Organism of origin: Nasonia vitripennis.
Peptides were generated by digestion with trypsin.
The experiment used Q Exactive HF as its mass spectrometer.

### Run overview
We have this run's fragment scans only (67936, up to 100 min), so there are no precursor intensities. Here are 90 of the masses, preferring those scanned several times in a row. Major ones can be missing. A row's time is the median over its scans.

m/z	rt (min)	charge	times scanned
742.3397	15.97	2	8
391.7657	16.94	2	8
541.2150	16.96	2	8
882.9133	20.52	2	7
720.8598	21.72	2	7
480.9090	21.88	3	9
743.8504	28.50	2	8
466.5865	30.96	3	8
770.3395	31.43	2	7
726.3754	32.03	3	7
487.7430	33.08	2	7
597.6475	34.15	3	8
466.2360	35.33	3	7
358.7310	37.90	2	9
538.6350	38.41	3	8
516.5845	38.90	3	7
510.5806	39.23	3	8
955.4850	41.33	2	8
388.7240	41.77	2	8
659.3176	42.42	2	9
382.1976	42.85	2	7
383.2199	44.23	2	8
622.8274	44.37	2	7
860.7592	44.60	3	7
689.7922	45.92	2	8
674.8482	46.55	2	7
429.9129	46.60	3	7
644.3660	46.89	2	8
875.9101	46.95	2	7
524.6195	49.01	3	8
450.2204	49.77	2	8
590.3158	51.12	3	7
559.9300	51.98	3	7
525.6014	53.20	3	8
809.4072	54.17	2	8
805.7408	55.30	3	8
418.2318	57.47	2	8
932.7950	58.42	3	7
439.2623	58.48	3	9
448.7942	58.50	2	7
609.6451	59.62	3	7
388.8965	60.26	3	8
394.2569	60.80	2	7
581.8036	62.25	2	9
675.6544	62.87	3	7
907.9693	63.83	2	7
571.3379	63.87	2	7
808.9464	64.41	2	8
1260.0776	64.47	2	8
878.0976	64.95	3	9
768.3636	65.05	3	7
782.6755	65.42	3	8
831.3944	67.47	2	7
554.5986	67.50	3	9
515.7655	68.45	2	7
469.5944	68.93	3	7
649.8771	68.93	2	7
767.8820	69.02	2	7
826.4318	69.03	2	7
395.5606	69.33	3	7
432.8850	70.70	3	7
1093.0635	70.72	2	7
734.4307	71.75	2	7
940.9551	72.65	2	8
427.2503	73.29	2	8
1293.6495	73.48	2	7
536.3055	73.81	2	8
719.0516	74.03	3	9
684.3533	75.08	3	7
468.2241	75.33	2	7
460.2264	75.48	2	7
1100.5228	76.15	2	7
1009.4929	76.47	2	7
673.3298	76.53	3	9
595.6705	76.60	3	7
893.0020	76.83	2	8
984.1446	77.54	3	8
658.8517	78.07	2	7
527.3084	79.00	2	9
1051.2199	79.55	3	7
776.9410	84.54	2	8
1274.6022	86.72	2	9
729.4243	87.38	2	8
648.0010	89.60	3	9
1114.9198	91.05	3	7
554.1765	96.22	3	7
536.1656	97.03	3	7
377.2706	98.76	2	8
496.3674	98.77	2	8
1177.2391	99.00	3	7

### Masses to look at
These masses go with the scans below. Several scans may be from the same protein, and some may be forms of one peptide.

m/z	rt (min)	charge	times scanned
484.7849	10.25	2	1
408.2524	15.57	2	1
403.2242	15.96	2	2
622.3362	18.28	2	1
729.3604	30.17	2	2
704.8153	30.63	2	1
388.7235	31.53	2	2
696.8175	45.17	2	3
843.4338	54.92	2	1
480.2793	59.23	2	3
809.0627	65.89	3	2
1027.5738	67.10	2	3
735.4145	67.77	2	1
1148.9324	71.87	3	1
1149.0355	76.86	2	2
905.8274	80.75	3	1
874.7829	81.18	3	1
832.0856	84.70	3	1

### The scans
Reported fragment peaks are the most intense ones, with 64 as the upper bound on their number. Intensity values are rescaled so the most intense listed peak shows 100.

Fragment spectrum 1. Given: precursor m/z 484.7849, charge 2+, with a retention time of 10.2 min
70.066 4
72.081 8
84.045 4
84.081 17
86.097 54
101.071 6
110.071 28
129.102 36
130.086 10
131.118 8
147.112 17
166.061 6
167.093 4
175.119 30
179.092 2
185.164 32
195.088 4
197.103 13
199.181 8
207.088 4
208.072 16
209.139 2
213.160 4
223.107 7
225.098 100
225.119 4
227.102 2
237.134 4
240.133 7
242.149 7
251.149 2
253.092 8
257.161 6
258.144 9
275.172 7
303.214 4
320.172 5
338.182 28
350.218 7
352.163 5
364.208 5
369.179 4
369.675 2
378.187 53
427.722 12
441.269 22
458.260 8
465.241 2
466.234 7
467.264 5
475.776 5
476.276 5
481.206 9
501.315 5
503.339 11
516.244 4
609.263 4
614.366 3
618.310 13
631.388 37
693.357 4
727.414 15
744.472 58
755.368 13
Marked peaks:
m/z 84.045: immonium Q-NH3
m/z 84.081: immonium K-NH3
m/z 86.097: immonium L/I
m/z 101.071: immonium Q
m/z 110.071: immonium H
m/z 175.119: y1
m/z 197.103: a2
m/z 207.088: b2-H2O
m/z 225.098: b2
m/z 242.149: int. LQ
m/z 251.149: int. HL
m/z 303.214: y2
m/z 320.172: b3-H2O
m/z 338.182: b3
m/z 441.269: y7^2
m/z 475.776: precursor-H2O^2
m/z 476.276: precursor-NH3^2
m/z 614.366: y5-NH3
m/z 631.388: y5
m/z 744.472: y6
Possible peptides:
* SHLQSLKR (0.99)
Protein: Staphylococcal nuclease domain-containing protein 1 (A0A7M7H6T8)

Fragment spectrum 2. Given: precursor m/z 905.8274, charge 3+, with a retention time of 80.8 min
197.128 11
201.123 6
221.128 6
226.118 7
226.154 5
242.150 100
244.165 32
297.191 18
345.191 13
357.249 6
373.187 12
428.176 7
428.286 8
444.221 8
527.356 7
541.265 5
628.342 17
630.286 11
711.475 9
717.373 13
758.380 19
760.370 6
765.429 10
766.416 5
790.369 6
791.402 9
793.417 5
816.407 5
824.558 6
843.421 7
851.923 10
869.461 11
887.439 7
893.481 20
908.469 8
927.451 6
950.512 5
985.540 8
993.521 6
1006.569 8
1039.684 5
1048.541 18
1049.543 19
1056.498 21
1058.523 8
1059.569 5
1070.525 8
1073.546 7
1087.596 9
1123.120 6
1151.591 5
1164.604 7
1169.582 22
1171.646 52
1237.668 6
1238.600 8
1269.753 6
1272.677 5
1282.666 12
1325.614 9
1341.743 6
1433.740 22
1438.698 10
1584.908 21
Marked peaks:
m/z 226.118: int. PAG
m/z 226.154: y2-H2O
m/z 242.150: b3
m/z 244.165: y2
m/z 357.249: y3
m/z 373.187: b4
m/z 428.286: y4
m/z 444.221: int. PAGFA
m/z 527.356: y5
m/z 711.475: y7
m/z 816.407: b9
m/z 824.558: y8
m/z 1087.596: y21^2
m/z 1123.120: y22^2
m/z 1171.646: y23^2
m/z 1272.677: y25^2
m/z 1584.908: y15
Possible peptides:
* VAAMPAGFAGEKPFATENTLAIVALPK selected as M+1 (0.99)
Protein: Staphylococcal nuclease domain-containing protein 1 (A0A7M7H6T8)

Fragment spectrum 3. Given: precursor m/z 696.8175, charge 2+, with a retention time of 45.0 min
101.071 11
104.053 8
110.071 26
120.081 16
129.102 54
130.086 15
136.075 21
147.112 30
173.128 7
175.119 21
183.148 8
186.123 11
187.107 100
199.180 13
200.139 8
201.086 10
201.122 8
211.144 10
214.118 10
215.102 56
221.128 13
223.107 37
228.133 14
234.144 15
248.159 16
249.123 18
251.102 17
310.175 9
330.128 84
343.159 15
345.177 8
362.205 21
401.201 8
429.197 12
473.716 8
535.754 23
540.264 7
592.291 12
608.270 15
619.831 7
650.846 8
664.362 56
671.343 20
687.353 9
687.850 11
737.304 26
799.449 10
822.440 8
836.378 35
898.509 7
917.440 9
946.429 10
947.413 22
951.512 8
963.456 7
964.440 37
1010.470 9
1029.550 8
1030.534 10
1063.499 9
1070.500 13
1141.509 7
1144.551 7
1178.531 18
Marked peaks:
m/z 101.071: immonium Q
m/z 104.053: immonium M
m/z 129.102: y1-H2O
m/z 130.086: y1-NH3
m/z 147.112: y1
m/z 187.107: a2
m/z 200.139: int. VQ-CO
m/z 215.102: b2
m/z 228.133: int. VQ
m/z 234.144: y2
m/z 330.128: b3
m/z 343.159: int. DVQ
m/z 345.177: y3-H2O
m/z 401.201: a4
m/z 429.197: b4
m/z 473.716: y8-H2O^2
m/z 608.270: y5
m/z 737.304: y6
m/z 836.378: y7
m/z 946.429: y8-H2O
m/z 947.413: y8-NH3
m/z 964.440: y8
m/z 1063.499: y9
m/z 1178.531: y10
Possible peptides:
* DVDVQVENMESK (0.99)
Protein: Staphylococcal nuclease domain-containing protein 1 (A0A7M7H6T8)

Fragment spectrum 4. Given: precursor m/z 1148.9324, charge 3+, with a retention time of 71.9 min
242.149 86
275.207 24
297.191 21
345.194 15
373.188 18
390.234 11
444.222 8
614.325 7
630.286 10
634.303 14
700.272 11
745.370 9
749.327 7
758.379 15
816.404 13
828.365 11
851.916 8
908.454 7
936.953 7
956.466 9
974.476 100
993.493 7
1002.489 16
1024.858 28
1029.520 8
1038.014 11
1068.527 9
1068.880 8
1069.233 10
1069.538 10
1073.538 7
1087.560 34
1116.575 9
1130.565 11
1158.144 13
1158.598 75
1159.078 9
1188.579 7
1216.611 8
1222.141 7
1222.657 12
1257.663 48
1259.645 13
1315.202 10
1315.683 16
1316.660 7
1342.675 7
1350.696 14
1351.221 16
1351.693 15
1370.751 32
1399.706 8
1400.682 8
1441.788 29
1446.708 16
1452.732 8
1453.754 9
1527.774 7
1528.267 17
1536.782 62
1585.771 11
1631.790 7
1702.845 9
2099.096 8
Marked peaks:
m/z 242.149: b3
m/z 275.207: y2
m/z 345.194: a4
m/z 373.188: b4
m/z 390.234: y3
m/z 444.222: int. PAGFA
m/z 634.303: y5
m/z 700.272: int. PKDEDD
m/z 745.370: b8
m/z 749.327: y6
m/z 816.404: b9
m/z 936.953: b19-H2O^2
m/z 956.466: y8-H2O
m/z 974.476: y8
m/z 993.493: b20-H2O^2
m/z 1038.014: b21^2
m/z 1069.538: y9-H2O
m/z 1087.560: y9
m/z 1130.565: b12
m/z 1158.598: y10
m/z 1222.141: y22^2
m/z 1257.663: y11
m/z 1315.202: y24^2
m/z 1350.696: y25^2
m/z 1370.751: y12
m/z 1441.788: y13
m/z 1452.732: y27^2
m/z 1527.774: y29-H2O^2
m/z 1528.267: b30^2
m/z 1536.782: y29^2
m/z 1585.771: b31^2
Possible peptides:
* VAAMPAGFAGEKPFATENTLAIVALPKDEDDKK (0.99)
Protein: Staphylococcal nuclease domain-containing protein 1 (A0A7M7H6T8)

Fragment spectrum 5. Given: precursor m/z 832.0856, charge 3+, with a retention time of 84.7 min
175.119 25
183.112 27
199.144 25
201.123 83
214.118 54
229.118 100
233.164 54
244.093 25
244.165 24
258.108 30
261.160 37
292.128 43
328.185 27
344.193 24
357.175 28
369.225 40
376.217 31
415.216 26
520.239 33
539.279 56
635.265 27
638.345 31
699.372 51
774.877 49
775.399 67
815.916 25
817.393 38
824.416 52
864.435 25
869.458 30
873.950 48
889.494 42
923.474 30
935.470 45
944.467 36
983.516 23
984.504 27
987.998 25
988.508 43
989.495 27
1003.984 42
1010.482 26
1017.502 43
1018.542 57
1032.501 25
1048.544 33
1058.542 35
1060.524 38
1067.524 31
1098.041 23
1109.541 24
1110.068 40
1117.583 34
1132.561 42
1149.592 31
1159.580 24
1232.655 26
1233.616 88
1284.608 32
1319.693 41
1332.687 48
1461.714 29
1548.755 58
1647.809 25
Marked peaks:
m/z 201.123: a2
m/z 229.118: b2
m/z 328.185: int. EVV
m/z 357.175: int. QEV
m/z 376.217: y3
m/z 415.216: int. VVSE
m/z 520.239: b4
m/z 539.279: y4
m/z 638.345: y5
m/z 774.877: y13^2
m/z 775.399: y6
m/z 815.916: y14-NH3^2
m/z 824.416: y14^2
m/z 873.950: y15^2
m/z 923.474: y16^2
m/z 987.998: y17^2
m/z 988.508: y17^2 M+1
m/z 1132.561: y9
m/z 1233.616: y10
m/z 1332.687: y11
m/z 1461.714: y12
m/z 1548.755: y13
m/z 1647.809: y14
Possible peptides:
* IDYQEVVVSEVTDELHVYTQK (0.98)
Protein: Staphylococcal nuclease domain-containing protein 1 (A0A7M7H6T8)

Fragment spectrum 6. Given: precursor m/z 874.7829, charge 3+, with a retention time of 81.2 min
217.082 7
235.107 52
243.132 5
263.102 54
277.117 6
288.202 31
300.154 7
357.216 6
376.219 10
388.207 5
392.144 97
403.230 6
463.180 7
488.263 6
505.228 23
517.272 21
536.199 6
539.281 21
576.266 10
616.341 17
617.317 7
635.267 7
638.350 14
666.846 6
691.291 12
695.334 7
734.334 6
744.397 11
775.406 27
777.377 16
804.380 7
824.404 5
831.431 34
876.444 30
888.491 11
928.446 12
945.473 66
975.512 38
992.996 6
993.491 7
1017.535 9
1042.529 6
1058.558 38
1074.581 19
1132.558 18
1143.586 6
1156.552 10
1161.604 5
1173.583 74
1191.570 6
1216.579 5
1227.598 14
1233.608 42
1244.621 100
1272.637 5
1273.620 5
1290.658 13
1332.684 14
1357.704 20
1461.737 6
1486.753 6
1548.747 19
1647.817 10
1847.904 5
Compared with scan 5, this peptide measures about 128.09 Da heavier. Shared peaks include scan 5's y6, y9, y10, y11, y12, y13, y14 and y14^2. Moved by the same mass: that scan's b2 to 357.216 (b3 here).
Marked peaks:
m/z 357.216: b3
m/z 376.219: y3
m/z 388.207: y6^2
m/z 488.263: b8^2
m/z 536.199: int. DYQE
m/z 539.281: y4
m/z 617.317: y10^2
m/z 638.350: y5
m/z 666.846: y11^2
m/z 775.406: y6
m/z 777.377: b6
m/z 824.404: y14^2
m/z 876.444: b7
m/z 888.491: y7
m/z 975.512: b8
m/z 992.996: b17^2
m/z 993.491: b17^2 M+1
m/z 1017.535: y8
m/z 1042.529: b18^2
m/z 1074.581: b9
m/z 1132.558: y9
m/z 1143.586: b10-H2O
m/z 1161.604: b10
m/z 1216.579: y10-NH3
m/z 1233.608: y10
m/z 1272.637: b11-H2O
m/z 1273.620: b11-NH3
m/z 1290.658: b11
m/z 1332.684: y11
m/z 1461.737: y12
m/z 1548.747: y13
m/z 1647.817: y14
m/z 1847.904: b16
Possible peptides:
* KIDYQEVVVSEVTDELHVYTQK (0.99)
Protein: Staphylococcal nuclease domain-containing protein 1 (A0A7M7H6T8)

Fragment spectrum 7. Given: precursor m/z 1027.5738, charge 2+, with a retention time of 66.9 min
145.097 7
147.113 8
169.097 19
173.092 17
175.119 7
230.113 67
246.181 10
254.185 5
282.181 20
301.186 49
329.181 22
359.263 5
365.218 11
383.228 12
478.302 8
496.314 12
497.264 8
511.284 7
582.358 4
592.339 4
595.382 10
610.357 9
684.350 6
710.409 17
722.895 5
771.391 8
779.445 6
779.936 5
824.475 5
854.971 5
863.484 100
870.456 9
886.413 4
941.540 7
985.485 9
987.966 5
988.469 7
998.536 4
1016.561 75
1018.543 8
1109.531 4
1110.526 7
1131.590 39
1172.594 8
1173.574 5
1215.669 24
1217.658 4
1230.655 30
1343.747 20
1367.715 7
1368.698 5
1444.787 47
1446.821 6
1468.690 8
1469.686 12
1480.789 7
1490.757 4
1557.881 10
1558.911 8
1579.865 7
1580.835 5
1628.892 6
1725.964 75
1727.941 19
Marked peaks:
m/z 145.097: a2
m/z 147.113: y1
m/z 169.097: int. PA
m/z 173.092: b2
m/z 230.113: b3
m/z 246.181: y2
m/z 282.181: int. PAI
m/z 301.186: a4
m/z 329.181: b4
m/z 359.263: y3
m/z 383.228: int. PAIT
m/z 496.314: int. PAITL
m/z 497.264: b6
m/z 582.358: a7
m/z 592.339: b7-H2O
m/z 595.382: int. PAITLV
m/z 610.357: b7
m/z 722.895: y13^2
m/z 779.445: y14^2
m/z 824.475: b9
m/z 854.971: y16-NH3^2
m/z 863.484: y16^2
m/z 941.540: y18^2
m/z 998.536: y9-H2O
m/z 1016.561: y9
m/z 1131.590: y10
m/z 1230.655: y11
m/z 1343.747: y12
m/z 1444.787: y13
m/z 1557.881: y14
m/z 1580.835: b16
m/z 1628.892: y15
m/z 1725.964: y16
Possible peptides:
* TAGVPAITLVDPTSKEDIVK (0.99)
Protein: Staphylococcal nuclease domain-containing protein 1 (A0A7M7H6T8)

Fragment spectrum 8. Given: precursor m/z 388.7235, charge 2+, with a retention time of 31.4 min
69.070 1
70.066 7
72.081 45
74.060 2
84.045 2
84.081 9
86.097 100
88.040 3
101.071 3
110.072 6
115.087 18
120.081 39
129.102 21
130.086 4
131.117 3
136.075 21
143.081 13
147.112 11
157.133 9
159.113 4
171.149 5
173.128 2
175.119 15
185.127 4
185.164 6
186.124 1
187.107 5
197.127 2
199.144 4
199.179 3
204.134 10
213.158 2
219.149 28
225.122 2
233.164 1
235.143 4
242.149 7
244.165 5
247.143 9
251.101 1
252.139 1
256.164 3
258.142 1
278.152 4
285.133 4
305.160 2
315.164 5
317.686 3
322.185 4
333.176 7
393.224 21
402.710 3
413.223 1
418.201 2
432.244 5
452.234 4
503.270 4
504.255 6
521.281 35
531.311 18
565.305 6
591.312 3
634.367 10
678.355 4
Marked peaks:
m/z 84.045: immonium Q-NH3
m/z 86.097: immonium L/I
m/z 101.071: immonium Q
m/z 115.087: a2
m/z 120.081: immonium F
m/z 143.081: b2
m/z 157.133: int. AI-CO
m/z 175.119: y1
m/z 185.127: int. AI
m/z 242.149: int. IQ
m/z 256.164: b3
m/z 305.160: y2-NH3
m/z 317.686: y5^2
m/z 322.185: y2
m/z 393.224: y3
m/z 503.270: y4-H2O
m/z 504.255: y4-NH3
m/z 521.281: y4
m/z 634.367: y5
Possible peptides:
* AAIQAFR (0.99)
Protein: Staphylococcal nuclease domain-containing protein 1 (A0A7M7H6T8)

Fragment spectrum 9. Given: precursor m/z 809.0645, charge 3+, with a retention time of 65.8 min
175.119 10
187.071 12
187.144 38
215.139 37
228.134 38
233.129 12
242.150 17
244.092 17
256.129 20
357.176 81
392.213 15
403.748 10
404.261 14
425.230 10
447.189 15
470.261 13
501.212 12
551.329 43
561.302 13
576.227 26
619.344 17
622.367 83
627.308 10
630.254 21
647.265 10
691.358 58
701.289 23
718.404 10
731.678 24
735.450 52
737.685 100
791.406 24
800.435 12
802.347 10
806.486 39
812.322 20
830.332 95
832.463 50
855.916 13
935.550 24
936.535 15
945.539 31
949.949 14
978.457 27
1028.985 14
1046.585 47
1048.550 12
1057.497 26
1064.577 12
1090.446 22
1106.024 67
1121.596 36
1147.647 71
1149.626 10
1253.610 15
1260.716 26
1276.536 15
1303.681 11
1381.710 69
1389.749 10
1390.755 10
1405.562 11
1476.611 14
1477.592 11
Marked peaks:
m/z 187.071: int. GE
m/z 187.144: a2
m/z 215.139: b2
m/z 256.129: int. TPG
m/z 403.748: y7^2
m/z 404.261: y3
m/z 447.189: int. EPYG
m/z 470.261: b5
m/z 501.212: int. PGTGGM
m/z 551.329: y4
m/z 561.302: y10^2
m/z 576.227: int. PYGEE
m/z 622.367: y5
m/z 647.265: int. PYGEEA
m/z 691.358: y12^2
m/z 735.450: y6
m/z 737.685: y21^3
m/z 791.406: y14^2
m/z 806.486: y7
m/z 855.916: y15^2
m/z 949.949: y17^2
m/z 978.457: y18^2
m/z 1028.985: y19^2
m/z 1057.497: y20^2
m/z 1064.577: y9
m/z 1106.024: y21^2
m/z 1121.596: y10
m/z 1381.710: y12
Possible peptides:
* ITPGTGGMEAEPYGEEALAFTRK (0.99)
Protein: Staphylococcal nuclease domain-containing protein 1 (A0A7M7H6T8)
Apparently also in the isolation window: INELTTINVNIASSK (2+), giving b2 228.134, b3 357.176, y4 392.213, y6 619.344, y7 718.404, y9 945.539, y10 1046.585, y12 1260.716, y13 1389.749

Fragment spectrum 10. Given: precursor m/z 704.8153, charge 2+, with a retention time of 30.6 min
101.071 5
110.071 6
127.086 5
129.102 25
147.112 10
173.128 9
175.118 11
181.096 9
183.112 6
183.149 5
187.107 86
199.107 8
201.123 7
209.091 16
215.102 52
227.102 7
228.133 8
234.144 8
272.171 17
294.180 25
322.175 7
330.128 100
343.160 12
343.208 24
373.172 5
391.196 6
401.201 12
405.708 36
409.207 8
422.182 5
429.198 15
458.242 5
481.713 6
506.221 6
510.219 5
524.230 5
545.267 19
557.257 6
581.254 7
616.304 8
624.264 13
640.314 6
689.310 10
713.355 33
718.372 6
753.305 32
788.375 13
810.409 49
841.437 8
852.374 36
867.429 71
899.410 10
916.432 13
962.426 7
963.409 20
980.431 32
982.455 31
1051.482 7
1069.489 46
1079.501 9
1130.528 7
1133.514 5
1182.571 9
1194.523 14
Against scan 3, this peptide measures about 16.00 Da heavier. Recurring here: that scan's b2, b3, b4, y1 and y2. Moved by the same mass: scan 3's y5 to 624.264, y6 to 753.305, y7 to 852.374, y8 to 980.431, y9 to 1079.501.
Marked peaks:
m/z 101.071: immonium Q
m/z 129.102: y1-H2O
m/z 147.112: y1
m/z 187.107: a2
m/z 215.102: b2
m/z 228.133: int. VQ
m/z 234.144: y2
m/z 330.128: b3
m/z 343.160: int. DVQ
m/z 401.201: a4
m/z 429.198: b4
m/z 481.713: y8-H2O^2
m/z 510.219: y4
m/z 557.257: b5
m/z 624.264: y5
m/z 689.310: y6-CH4SO
m/z 753.305: y6
m/z 788.375: y7-CH4SO
m/z 852.374: y7
m/z 899.410: b8
m/z 916.432: y8-CH4SO
m/z 962.426: y8-H2O
m/z 963.409: y8-NH3
m/z 980.431: y8
m/z 1079.501: y9
m/z 1130.528: y10-CH4SO
m/z 1194.523: y10
Possible peptides:
* DVDVQVENM(+15.99)ESK (0.99)
Protein: Staphylococcal nuclease domain-containing protein 1 (A0A7M7H6T8)

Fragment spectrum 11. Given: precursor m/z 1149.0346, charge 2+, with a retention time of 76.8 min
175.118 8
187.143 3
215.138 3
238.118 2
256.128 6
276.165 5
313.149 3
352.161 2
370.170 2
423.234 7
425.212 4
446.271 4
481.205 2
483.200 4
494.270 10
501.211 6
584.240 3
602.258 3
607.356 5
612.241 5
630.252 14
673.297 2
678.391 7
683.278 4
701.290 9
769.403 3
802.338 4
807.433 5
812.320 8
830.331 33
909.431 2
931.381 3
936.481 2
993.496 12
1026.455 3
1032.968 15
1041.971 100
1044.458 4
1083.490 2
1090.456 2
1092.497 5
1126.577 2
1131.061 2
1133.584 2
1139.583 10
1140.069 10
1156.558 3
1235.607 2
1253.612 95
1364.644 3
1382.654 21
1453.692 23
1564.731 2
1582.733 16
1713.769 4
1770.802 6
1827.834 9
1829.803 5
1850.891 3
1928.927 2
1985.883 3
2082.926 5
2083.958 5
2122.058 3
Relative to scan 9, the neutral mass is about 128.12 Da lighter. The peaks in common include that scan's b2. Moved by the same mass, divided by the ion's charge: scan 9's y9 to 936.481 (y8 here), y10 to 993.496 (y9 here), y12 to 1253.612 (y11 here), y21^2 to 1041.971 (y20^2 here).
Marked peaks:
m/z 175.118: y1
m/z 187.143: a2
m/z 215.138: b2
m/z 238.118: int. TPG-H2O
m/z 256.128: int. TPG
m/z 276.165: y2
m/z 313.149: int. PGTG
m/z 370.170: int. PGTGG
m/z 423.234: y3
m/z 494.270: y4
m/z 501.211: int. PGTGGM
m/z 607.356: y5
m/z 678.391: y6
m/z 807.433: y7
m/z 936.481: y8
m/z 993.496: y9
m/z 1026.455: b11-H2O
m/z 1032.968: y20-H2O^2
m/z 1041.971: y20^2
m/z 1044.458: b11
m/z 1083.490: y21-H2O^2
m/z 1092.497: y21^2
m/z 1156.558: y10
m/z 1235.607: y11-H2O
m/z 1253.612: y11
m/z 1364.644: y12-H2O
m/z 1382.654: y12
m/z 1453.692: y13
m/z 1564.731: y14-H2O
m/z 1582.733: y14
m/z 1713.769: y15
m/z 1770.802: y16
m/z 1985.883: y19
m/z 2082.926: y20
Possible peptides:
* ITPGTGGMEAEPYGEEALAFTR (0.90)
Protein: Staphylococcal nuclease domain-containing protein 1 (A0A7M7H6T8)

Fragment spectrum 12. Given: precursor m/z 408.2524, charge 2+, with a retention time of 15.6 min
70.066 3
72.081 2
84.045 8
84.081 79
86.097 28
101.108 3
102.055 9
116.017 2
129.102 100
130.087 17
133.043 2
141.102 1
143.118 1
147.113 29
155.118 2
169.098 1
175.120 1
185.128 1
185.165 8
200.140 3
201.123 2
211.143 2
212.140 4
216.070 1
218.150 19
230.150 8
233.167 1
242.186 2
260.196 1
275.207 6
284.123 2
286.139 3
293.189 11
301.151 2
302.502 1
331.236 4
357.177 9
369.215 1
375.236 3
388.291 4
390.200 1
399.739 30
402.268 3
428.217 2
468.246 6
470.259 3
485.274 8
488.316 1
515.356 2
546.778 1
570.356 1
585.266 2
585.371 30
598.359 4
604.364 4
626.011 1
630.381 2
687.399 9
Marked peaks:
m/z 84.081: immonium K-NH3
m/z 86.097: immonium L/I
m/z 101.108: a1
m/z 129.102: y1-H2O
m/z 130.087: y1-NH3
m/z 147.113: y1
m/z 169.098: b2-NH3
m/z 200.140: y2-H2O
m/z 201.123: y2-NH3
m/z 218.150: y2
m/z 284.123: b3-NH3
m/z 286.139: int. GDL
m/z 301.151: b3
m/z 331.236: y3
m/z 357.177: int. GDLA
m/z 399.739: precursor-NH3^2
m/z 402.268: y4
m/z 468.246: b5-NH3
m/z 485.274: b5
m/z 515.356: y5
m/z 598.359: b6
m/z 630.381: y6
m/z 687.399: y7
Possible peptides:
* KGDLAIAK (0.99)
Protein: Staphylococcal nuclease domain-containing protein 1 (A0A7M7H6T8)

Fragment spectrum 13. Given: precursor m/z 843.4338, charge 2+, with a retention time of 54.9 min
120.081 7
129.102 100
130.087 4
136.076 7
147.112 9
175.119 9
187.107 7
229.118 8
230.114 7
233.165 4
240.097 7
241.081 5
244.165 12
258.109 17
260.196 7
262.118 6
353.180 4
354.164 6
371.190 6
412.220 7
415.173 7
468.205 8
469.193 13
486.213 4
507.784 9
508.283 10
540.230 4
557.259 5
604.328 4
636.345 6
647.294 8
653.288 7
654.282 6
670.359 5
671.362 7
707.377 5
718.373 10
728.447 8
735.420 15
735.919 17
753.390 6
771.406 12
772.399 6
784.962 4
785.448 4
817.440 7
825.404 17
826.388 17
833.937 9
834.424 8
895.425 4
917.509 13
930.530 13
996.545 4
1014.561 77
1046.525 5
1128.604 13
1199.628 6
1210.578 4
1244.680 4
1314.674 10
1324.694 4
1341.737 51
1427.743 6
Marked peaks:
m/z 129.102: y1-H2O
m/z 130.087: y1-NH3
m/z 136.076: immonium Y
m/z 147.112: y1
m/z 229.118: int. ID
m/z 230.114: a2
m/z 240.097: b2-H2O
m/z 241.081: b2-NH3
m/z 244.165: y2
m/z 258.109: b2
m/z 353.180: b3-H2O
m/z 354.164: b3-NH3
m/z 371.190: b3
m/z 468.205: b4-H2O
m/z 469.193: b4-NH3
m/z 486.213: b4
m/z 507.784: y10^2
m/z 508.283: y4
m/z 540.230: b5-NH3
m/z 557.259: b5
m/z 636.345: y6
m/z 653.288: b6-H2O
m/z 654.282: b6-NH3
m/z 707.377: y7
m/z 833.937: precursor-H2O^2
m/z 834.424: precursor-NH3^2
m/z 917.509: y9
m/z 996.545: y10-H2O
m/z 1014.561: y10
m/z 1128.604: y11
m/z 1199.628: y12
m/z 1314.674: y13
m/z 1427.743: y14
Possible peptides:
* QEIDANPPLAGAYTPK selected as M+1 (0.99)
Protein: Staphylococcal nuclease domain-containing protein 1 (A0A7M7H6T8)

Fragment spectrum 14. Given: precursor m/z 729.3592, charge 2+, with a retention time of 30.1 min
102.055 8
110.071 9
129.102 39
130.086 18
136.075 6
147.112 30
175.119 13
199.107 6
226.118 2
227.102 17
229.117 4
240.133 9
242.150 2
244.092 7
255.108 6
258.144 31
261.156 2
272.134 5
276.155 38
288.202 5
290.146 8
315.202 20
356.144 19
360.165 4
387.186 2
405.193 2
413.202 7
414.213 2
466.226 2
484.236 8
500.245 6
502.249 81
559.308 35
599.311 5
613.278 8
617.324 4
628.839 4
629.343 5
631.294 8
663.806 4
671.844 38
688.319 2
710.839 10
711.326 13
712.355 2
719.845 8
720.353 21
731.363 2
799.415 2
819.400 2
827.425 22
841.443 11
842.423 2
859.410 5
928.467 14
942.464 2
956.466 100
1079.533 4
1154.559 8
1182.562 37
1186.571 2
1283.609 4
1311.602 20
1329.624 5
Marked peaks:
m/z 102.055: immonium E
m/z 129.102: y1-H2O
m/z 130.086: y1-NH3
m/z 147.112: y1
m/z 199.107: int. EP-CO
m/z 227.102: int. EP
m/z 229.117: int. VE
m/z 255.108: b2-NH3
m/z 258.144: y2-H2O
m/z 272.134: b2
m/z 276.155: y2
m/z 356.144: int. EPE
m/z 387.186: y3-H2O
m/z 405.193: y3
m/z 414.213: b7^2
m/z 484.236: y4-H2O
m/z 500.245: b4
m/z 502.249: y4
m/z 599.311: b5
m/z 613.278: y5-H2O
m/z 631.294: y5
m/z 671.844: y11^2
m/z 711.326: b6-NH3
m/z 712.355: y6-H2O
m/z 720.353: precursor-H2O^2
m/z 827.425: b7
m/z 859.410: y7
m/z 928.467: a8
m/z 956.466: b8
m/z 1154.559: a10
m/z 1182.562: b10
m/z 1186.571: y10
m/z 1283.609: a11
m/z 1311.602: b11
Possible peptides:
* DRVEVEVEPEEK (0.99)
Protein: Staphylococcal nuclease domain-containing protein 1 (A0A7M7H6T8)

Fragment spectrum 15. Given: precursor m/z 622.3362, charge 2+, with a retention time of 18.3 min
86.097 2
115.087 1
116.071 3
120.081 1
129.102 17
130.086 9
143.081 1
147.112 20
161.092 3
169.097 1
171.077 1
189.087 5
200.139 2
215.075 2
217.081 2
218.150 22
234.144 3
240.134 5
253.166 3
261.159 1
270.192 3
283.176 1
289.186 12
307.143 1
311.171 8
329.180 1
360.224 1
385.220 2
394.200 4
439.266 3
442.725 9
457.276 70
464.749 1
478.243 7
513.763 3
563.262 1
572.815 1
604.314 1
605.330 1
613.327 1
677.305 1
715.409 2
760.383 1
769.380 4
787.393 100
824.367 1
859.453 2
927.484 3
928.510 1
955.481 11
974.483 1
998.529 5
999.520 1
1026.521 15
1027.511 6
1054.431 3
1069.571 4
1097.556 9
Marked peaks:
m/z 86.097: immonium L/I
m/z 115.087: int. AA-CO
m/z 129.102: y1-H2O
m/z 130.086: y1-NH3
m/z 143.081: int. AA
m/z 147.112: y1
m/z 169.097: int. PA
m/z 200.139: y2-H2O
m/z 217.081: int. TD
m/z 218.150: y2
m/z 240.134: int. PAA
m/z 253.166: b2-NH3
m/z 270.192: b2
m/z 289.186: y3
m/z 311.171: int. PAAA
m/z 360.224: y4
m/z 385.220: b3
m/z 394.200: b7^2
m/z 442.725: b8^2
m/z 457.276: y5
m/z 478.243: b9^2
m/z 513.763: b10^2
m/z 613.327: precursor-H2O^2
m/z 760.383: y8
m/z 769.380: b7-H2O
m/z 787.393: b7
m/z 859.453: y9
m/z 927.484: a9
m/z 955.481: b9
m/z 974.483: y10
m/z 998.529: a10
m/z 1026.521: b10
m/z 1097.556: b11
Possible peptides:
* IRDVSTDPAAAK (0.99)
Protein: Staphylococcal nuclease domain-containing protein 1 (A0A7M7H6T8)
Apparently also in the isolation window: STDDFNGAQC(+57.02)K (2+), giving b2 189.087, y2 307.143, y5 563.262, y6 677.305, y7 824.367, y9 1054.431

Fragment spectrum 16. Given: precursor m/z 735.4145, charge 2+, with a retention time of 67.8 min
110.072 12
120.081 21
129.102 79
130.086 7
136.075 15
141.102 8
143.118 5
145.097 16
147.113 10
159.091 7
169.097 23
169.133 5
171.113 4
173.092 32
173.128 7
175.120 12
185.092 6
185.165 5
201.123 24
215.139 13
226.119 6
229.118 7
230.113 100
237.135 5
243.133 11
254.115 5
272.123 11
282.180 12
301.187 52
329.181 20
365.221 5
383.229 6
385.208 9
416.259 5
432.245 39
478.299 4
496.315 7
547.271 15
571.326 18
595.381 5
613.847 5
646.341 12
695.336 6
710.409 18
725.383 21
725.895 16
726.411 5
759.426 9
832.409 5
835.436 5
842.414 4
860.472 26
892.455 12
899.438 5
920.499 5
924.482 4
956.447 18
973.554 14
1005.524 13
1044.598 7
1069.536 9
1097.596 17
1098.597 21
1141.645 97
Relative to scan 7, the neutral mass is about 584.32 Da lighter. Recurring here: that scan's b2, b3, b4 and y1. Shifted by that mass: that scan's y9 to 432.245 (y4 here), y10 to 547.271 (y5 here), y11 to 646.341 (y6 here), y12 to 759.426 (y7 here), y13 to 860.472 (y8 here).
Marked peaks:
m/z 129.102: y1-H2O
m/z 130.086: y1-NH3
m/z 141.102: int. PA-CO
m/z 145.097: a2
m/z 147.113: y1
m/z 169.097: int. PA
m/z 173.092: b2
m/z 215.139: int. IT
m/z 230.113: b3
m/z 282.180: int. PAI
m/z 301.187: a4
m/z 329.181: b4
m/z 383.229: int. PAIT
m/z 432.245: y4
m/z 496.315: int. PAITL
m/z 547.271: y5
m/z 571.326: y11^2
m/z 595.381: int. PAITLV
m/z 646.341: y6
m/z 726.411: precursor-H2O^2
m/z 759.426: y7
m/z 860.472: y8
m/z 973.554: y9
m/z 1044.598: y10
m/z 1141.645: y11
Possible peptides:
* TAGVPAITLVDPTSK (0.99)
Protein: Staphylococcal nuclease domain-containing protein 1 (A0A7M7H6T8)

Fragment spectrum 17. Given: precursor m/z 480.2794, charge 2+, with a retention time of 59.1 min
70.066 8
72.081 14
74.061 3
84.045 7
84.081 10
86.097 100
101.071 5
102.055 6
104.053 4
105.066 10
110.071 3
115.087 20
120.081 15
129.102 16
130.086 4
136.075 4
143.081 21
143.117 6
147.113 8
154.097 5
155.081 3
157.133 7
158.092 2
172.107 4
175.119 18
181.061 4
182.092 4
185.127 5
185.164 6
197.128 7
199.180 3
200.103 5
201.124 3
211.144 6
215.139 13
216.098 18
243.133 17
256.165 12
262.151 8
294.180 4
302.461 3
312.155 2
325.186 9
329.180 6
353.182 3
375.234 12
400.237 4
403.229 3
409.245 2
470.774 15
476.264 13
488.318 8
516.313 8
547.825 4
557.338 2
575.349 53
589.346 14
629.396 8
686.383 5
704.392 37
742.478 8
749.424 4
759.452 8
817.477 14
Marked peaks:
m/z 84.045: immonium E-H2O
m/z 86.097: immonium L/I
m/z 102.055: immonium E
m/z 115.087: a2
m/z 143.081: b2
m/z 157.133: int. AL-CO
m/z 158.092: y1-NH3
m/z 175.119: y1
m/z 185.127: int. AL
m/z 201.124: int. SL
m/z 215.139: int. LE-CO
m/z 243.133: int. LE
m/z 256.165: b3
m/z 262.151: y2
m/z 375.234: y3
m/z 400.237: y7-H2O^2
m/z 409.245: y7^2
m/z 488.318: y4
m/z 557.338: y5-H2O
m/z 575.349: y5
m/z 686.383: y6-H2O
m/z 704.392: y6
m/z 817.477: y7
Possible peptides:
* AALESLLSR (0.99)
Protein: Staphylococcal nuclease domain-containing protein 1 (A0A7M7H6T8)
Apparently also in the isolation window: SQLLILDR (2+), giving b2 216.098, b3 329.180, y3 403.229, y4 516.313, y5 629.396, y6 742.478

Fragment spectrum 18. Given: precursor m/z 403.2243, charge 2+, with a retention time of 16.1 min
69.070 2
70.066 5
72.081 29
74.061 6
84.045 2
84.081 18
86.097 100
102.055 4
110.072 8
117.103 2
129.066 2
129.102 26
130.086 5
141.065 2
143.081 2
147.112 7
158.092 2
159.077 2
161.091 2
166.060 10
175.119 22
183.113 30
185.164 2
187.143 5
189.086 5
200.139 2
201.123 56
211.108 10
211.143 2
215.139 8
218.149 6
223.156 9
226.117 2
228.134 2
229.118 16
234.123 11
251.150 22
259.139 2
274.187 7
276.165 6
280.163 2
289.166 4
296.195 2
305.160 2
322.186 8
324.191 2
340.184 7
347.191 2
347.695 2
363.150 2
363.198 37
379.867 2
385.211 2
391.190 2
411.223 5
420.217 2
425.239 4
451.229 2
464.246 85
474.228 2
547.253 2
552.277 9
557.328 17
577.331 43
Marked peaks:
m/z 72.081: immonium V
m/z 74.061: immonium T
m/z 84.045: immonium E-H2O
m/z 86.097: immonium L/I
m/z 102.055: a1
m/z 158.092: y1-NH3
m/z 161.091: int. TS-CO
m/z 175.119: y1
m/z 187.143: int. IT-CO
m/z 189.086: int. TS
m/z 201.123: a2
m/z 211.108: b2-H2O
m/z 215.139: int. IT
m/z 229.118: b2
m/z 259.139: y2-NH3
m/z 276.165: y2
m/z 280.163: y5-H2O^2
m/z 289.166: y5^2
m/z 324.191: b3-H2O
m/z 363.198: y3
m/z 425.239: b4-H2O
m/z 464.246: y4
m/z 577.331: y5
Possible peptides:
* EVITSTR (0.99)
Protein: Staphylococcal nuclease domain-containing protein 1 (A0A7M7H6T8)

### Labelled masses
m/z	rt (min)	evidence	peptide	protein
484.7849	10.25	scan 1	SHLQSLKR	Staphylococcal nuclease domain-containing protein 1 (A0A7M7H6T8)
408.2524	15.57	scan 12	KGDLAIAK	Staphylococcal nuclease domain-containing protein 1 (A0A7M7H6T8)
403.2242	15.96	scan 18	EVITSTR	Staphylococcal nuclease domain-containing protein 1 (A0A7M7H6T8)
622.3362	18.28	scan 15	IRDVSTDPAAAK	Staphylococcal nuclease domain-containing protein 1 (A0A7M7H6T8)
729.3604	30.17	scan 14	DRVEVEVEPEEK	Staphylococcal nuclease domain-containing protein 1 (A0A7M7H6T8)
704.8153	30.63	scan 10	DVDVQVENM(+15.99)ESK	Staphylococcal nuclease domain-containing protein 1 (A0A7M7H6T8)
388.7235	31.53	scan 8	AAIQAFR	Staphylococcal nuclease domain-containing protein 1 (A0A7M7H6T8)
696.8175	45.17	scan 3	DVDVQVENMESK	Staphylococcal nuclease domain-containing protein 1 (A0A7M7H6T8)
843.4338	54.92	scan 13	QEIDANPPLAGAYTPK selected as M+1	Staphylococcal nuclease domain-containing protein 1 (A0A7M7H6T8)
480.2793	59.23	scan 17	AALESLLSR	Staphylococcal nuclease domain-containing protein 1 (A0A7M7H6T8)
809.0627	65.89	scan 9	ITPGTGGMEAEPYGEEALAFTRK	Staphylococcal nuclease domain-containing protein 1 (A0A7M7H6T8)
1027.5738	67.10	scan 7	TAGVPAITLVDPTSKEDIVK	Staphylococcal nuclease domain-containing protein 1 (A0A7M7H6T8)
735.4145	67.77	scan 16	TAGVPAITLVDPTSK	Staphylococcal nuclease domain-containing protein 1 (A0A7M7H6T8)
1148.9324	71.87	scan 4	VAAMPAGFAGEKPFATENTLAIVALPKDEDDKK	Staphylococcal nuclease domain-containing protein 1 (A0A7M7H6T8)
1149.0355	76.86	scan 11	ITPGTGGMEAEPYGEEALAFTR	Staphylococcal nuclease domain-containing protein 1 (A0A7M7H6T8)
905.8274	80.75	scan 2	VAAMPAGFAGEKPFATENTLAIVALPK selected as M+1	Staphylococcal nuclease domain-containing protein 1 (A0A7M7H6T8)
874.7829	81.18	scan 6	KIDYQEVVVSEVTDELHVYTQK	Staphylococcal nuclease domain-containing protein 1 (A0A7M7H6T8)
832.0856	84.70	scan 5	IDYQEVVVSEVTDELHVYTQK	Staphylococcal nuclease domain-containing protein 1 (A0A7M7H6T8)

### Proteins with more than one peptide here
- Scans 1, 2, 3, 4, 5, 6, 7, 8, 9, 10, 11, 12, 13, 14, 15, 16, 17 and 18: 17 peptides of Staphylococcal nuclease domain-containing protein 1 (A0A7M7H6T8). These scans cover residues 495-514, 557-579, 585-596, 653-664, 675-696, 701-709, 712-735, 766-812 and 829-848 of its 905 residues.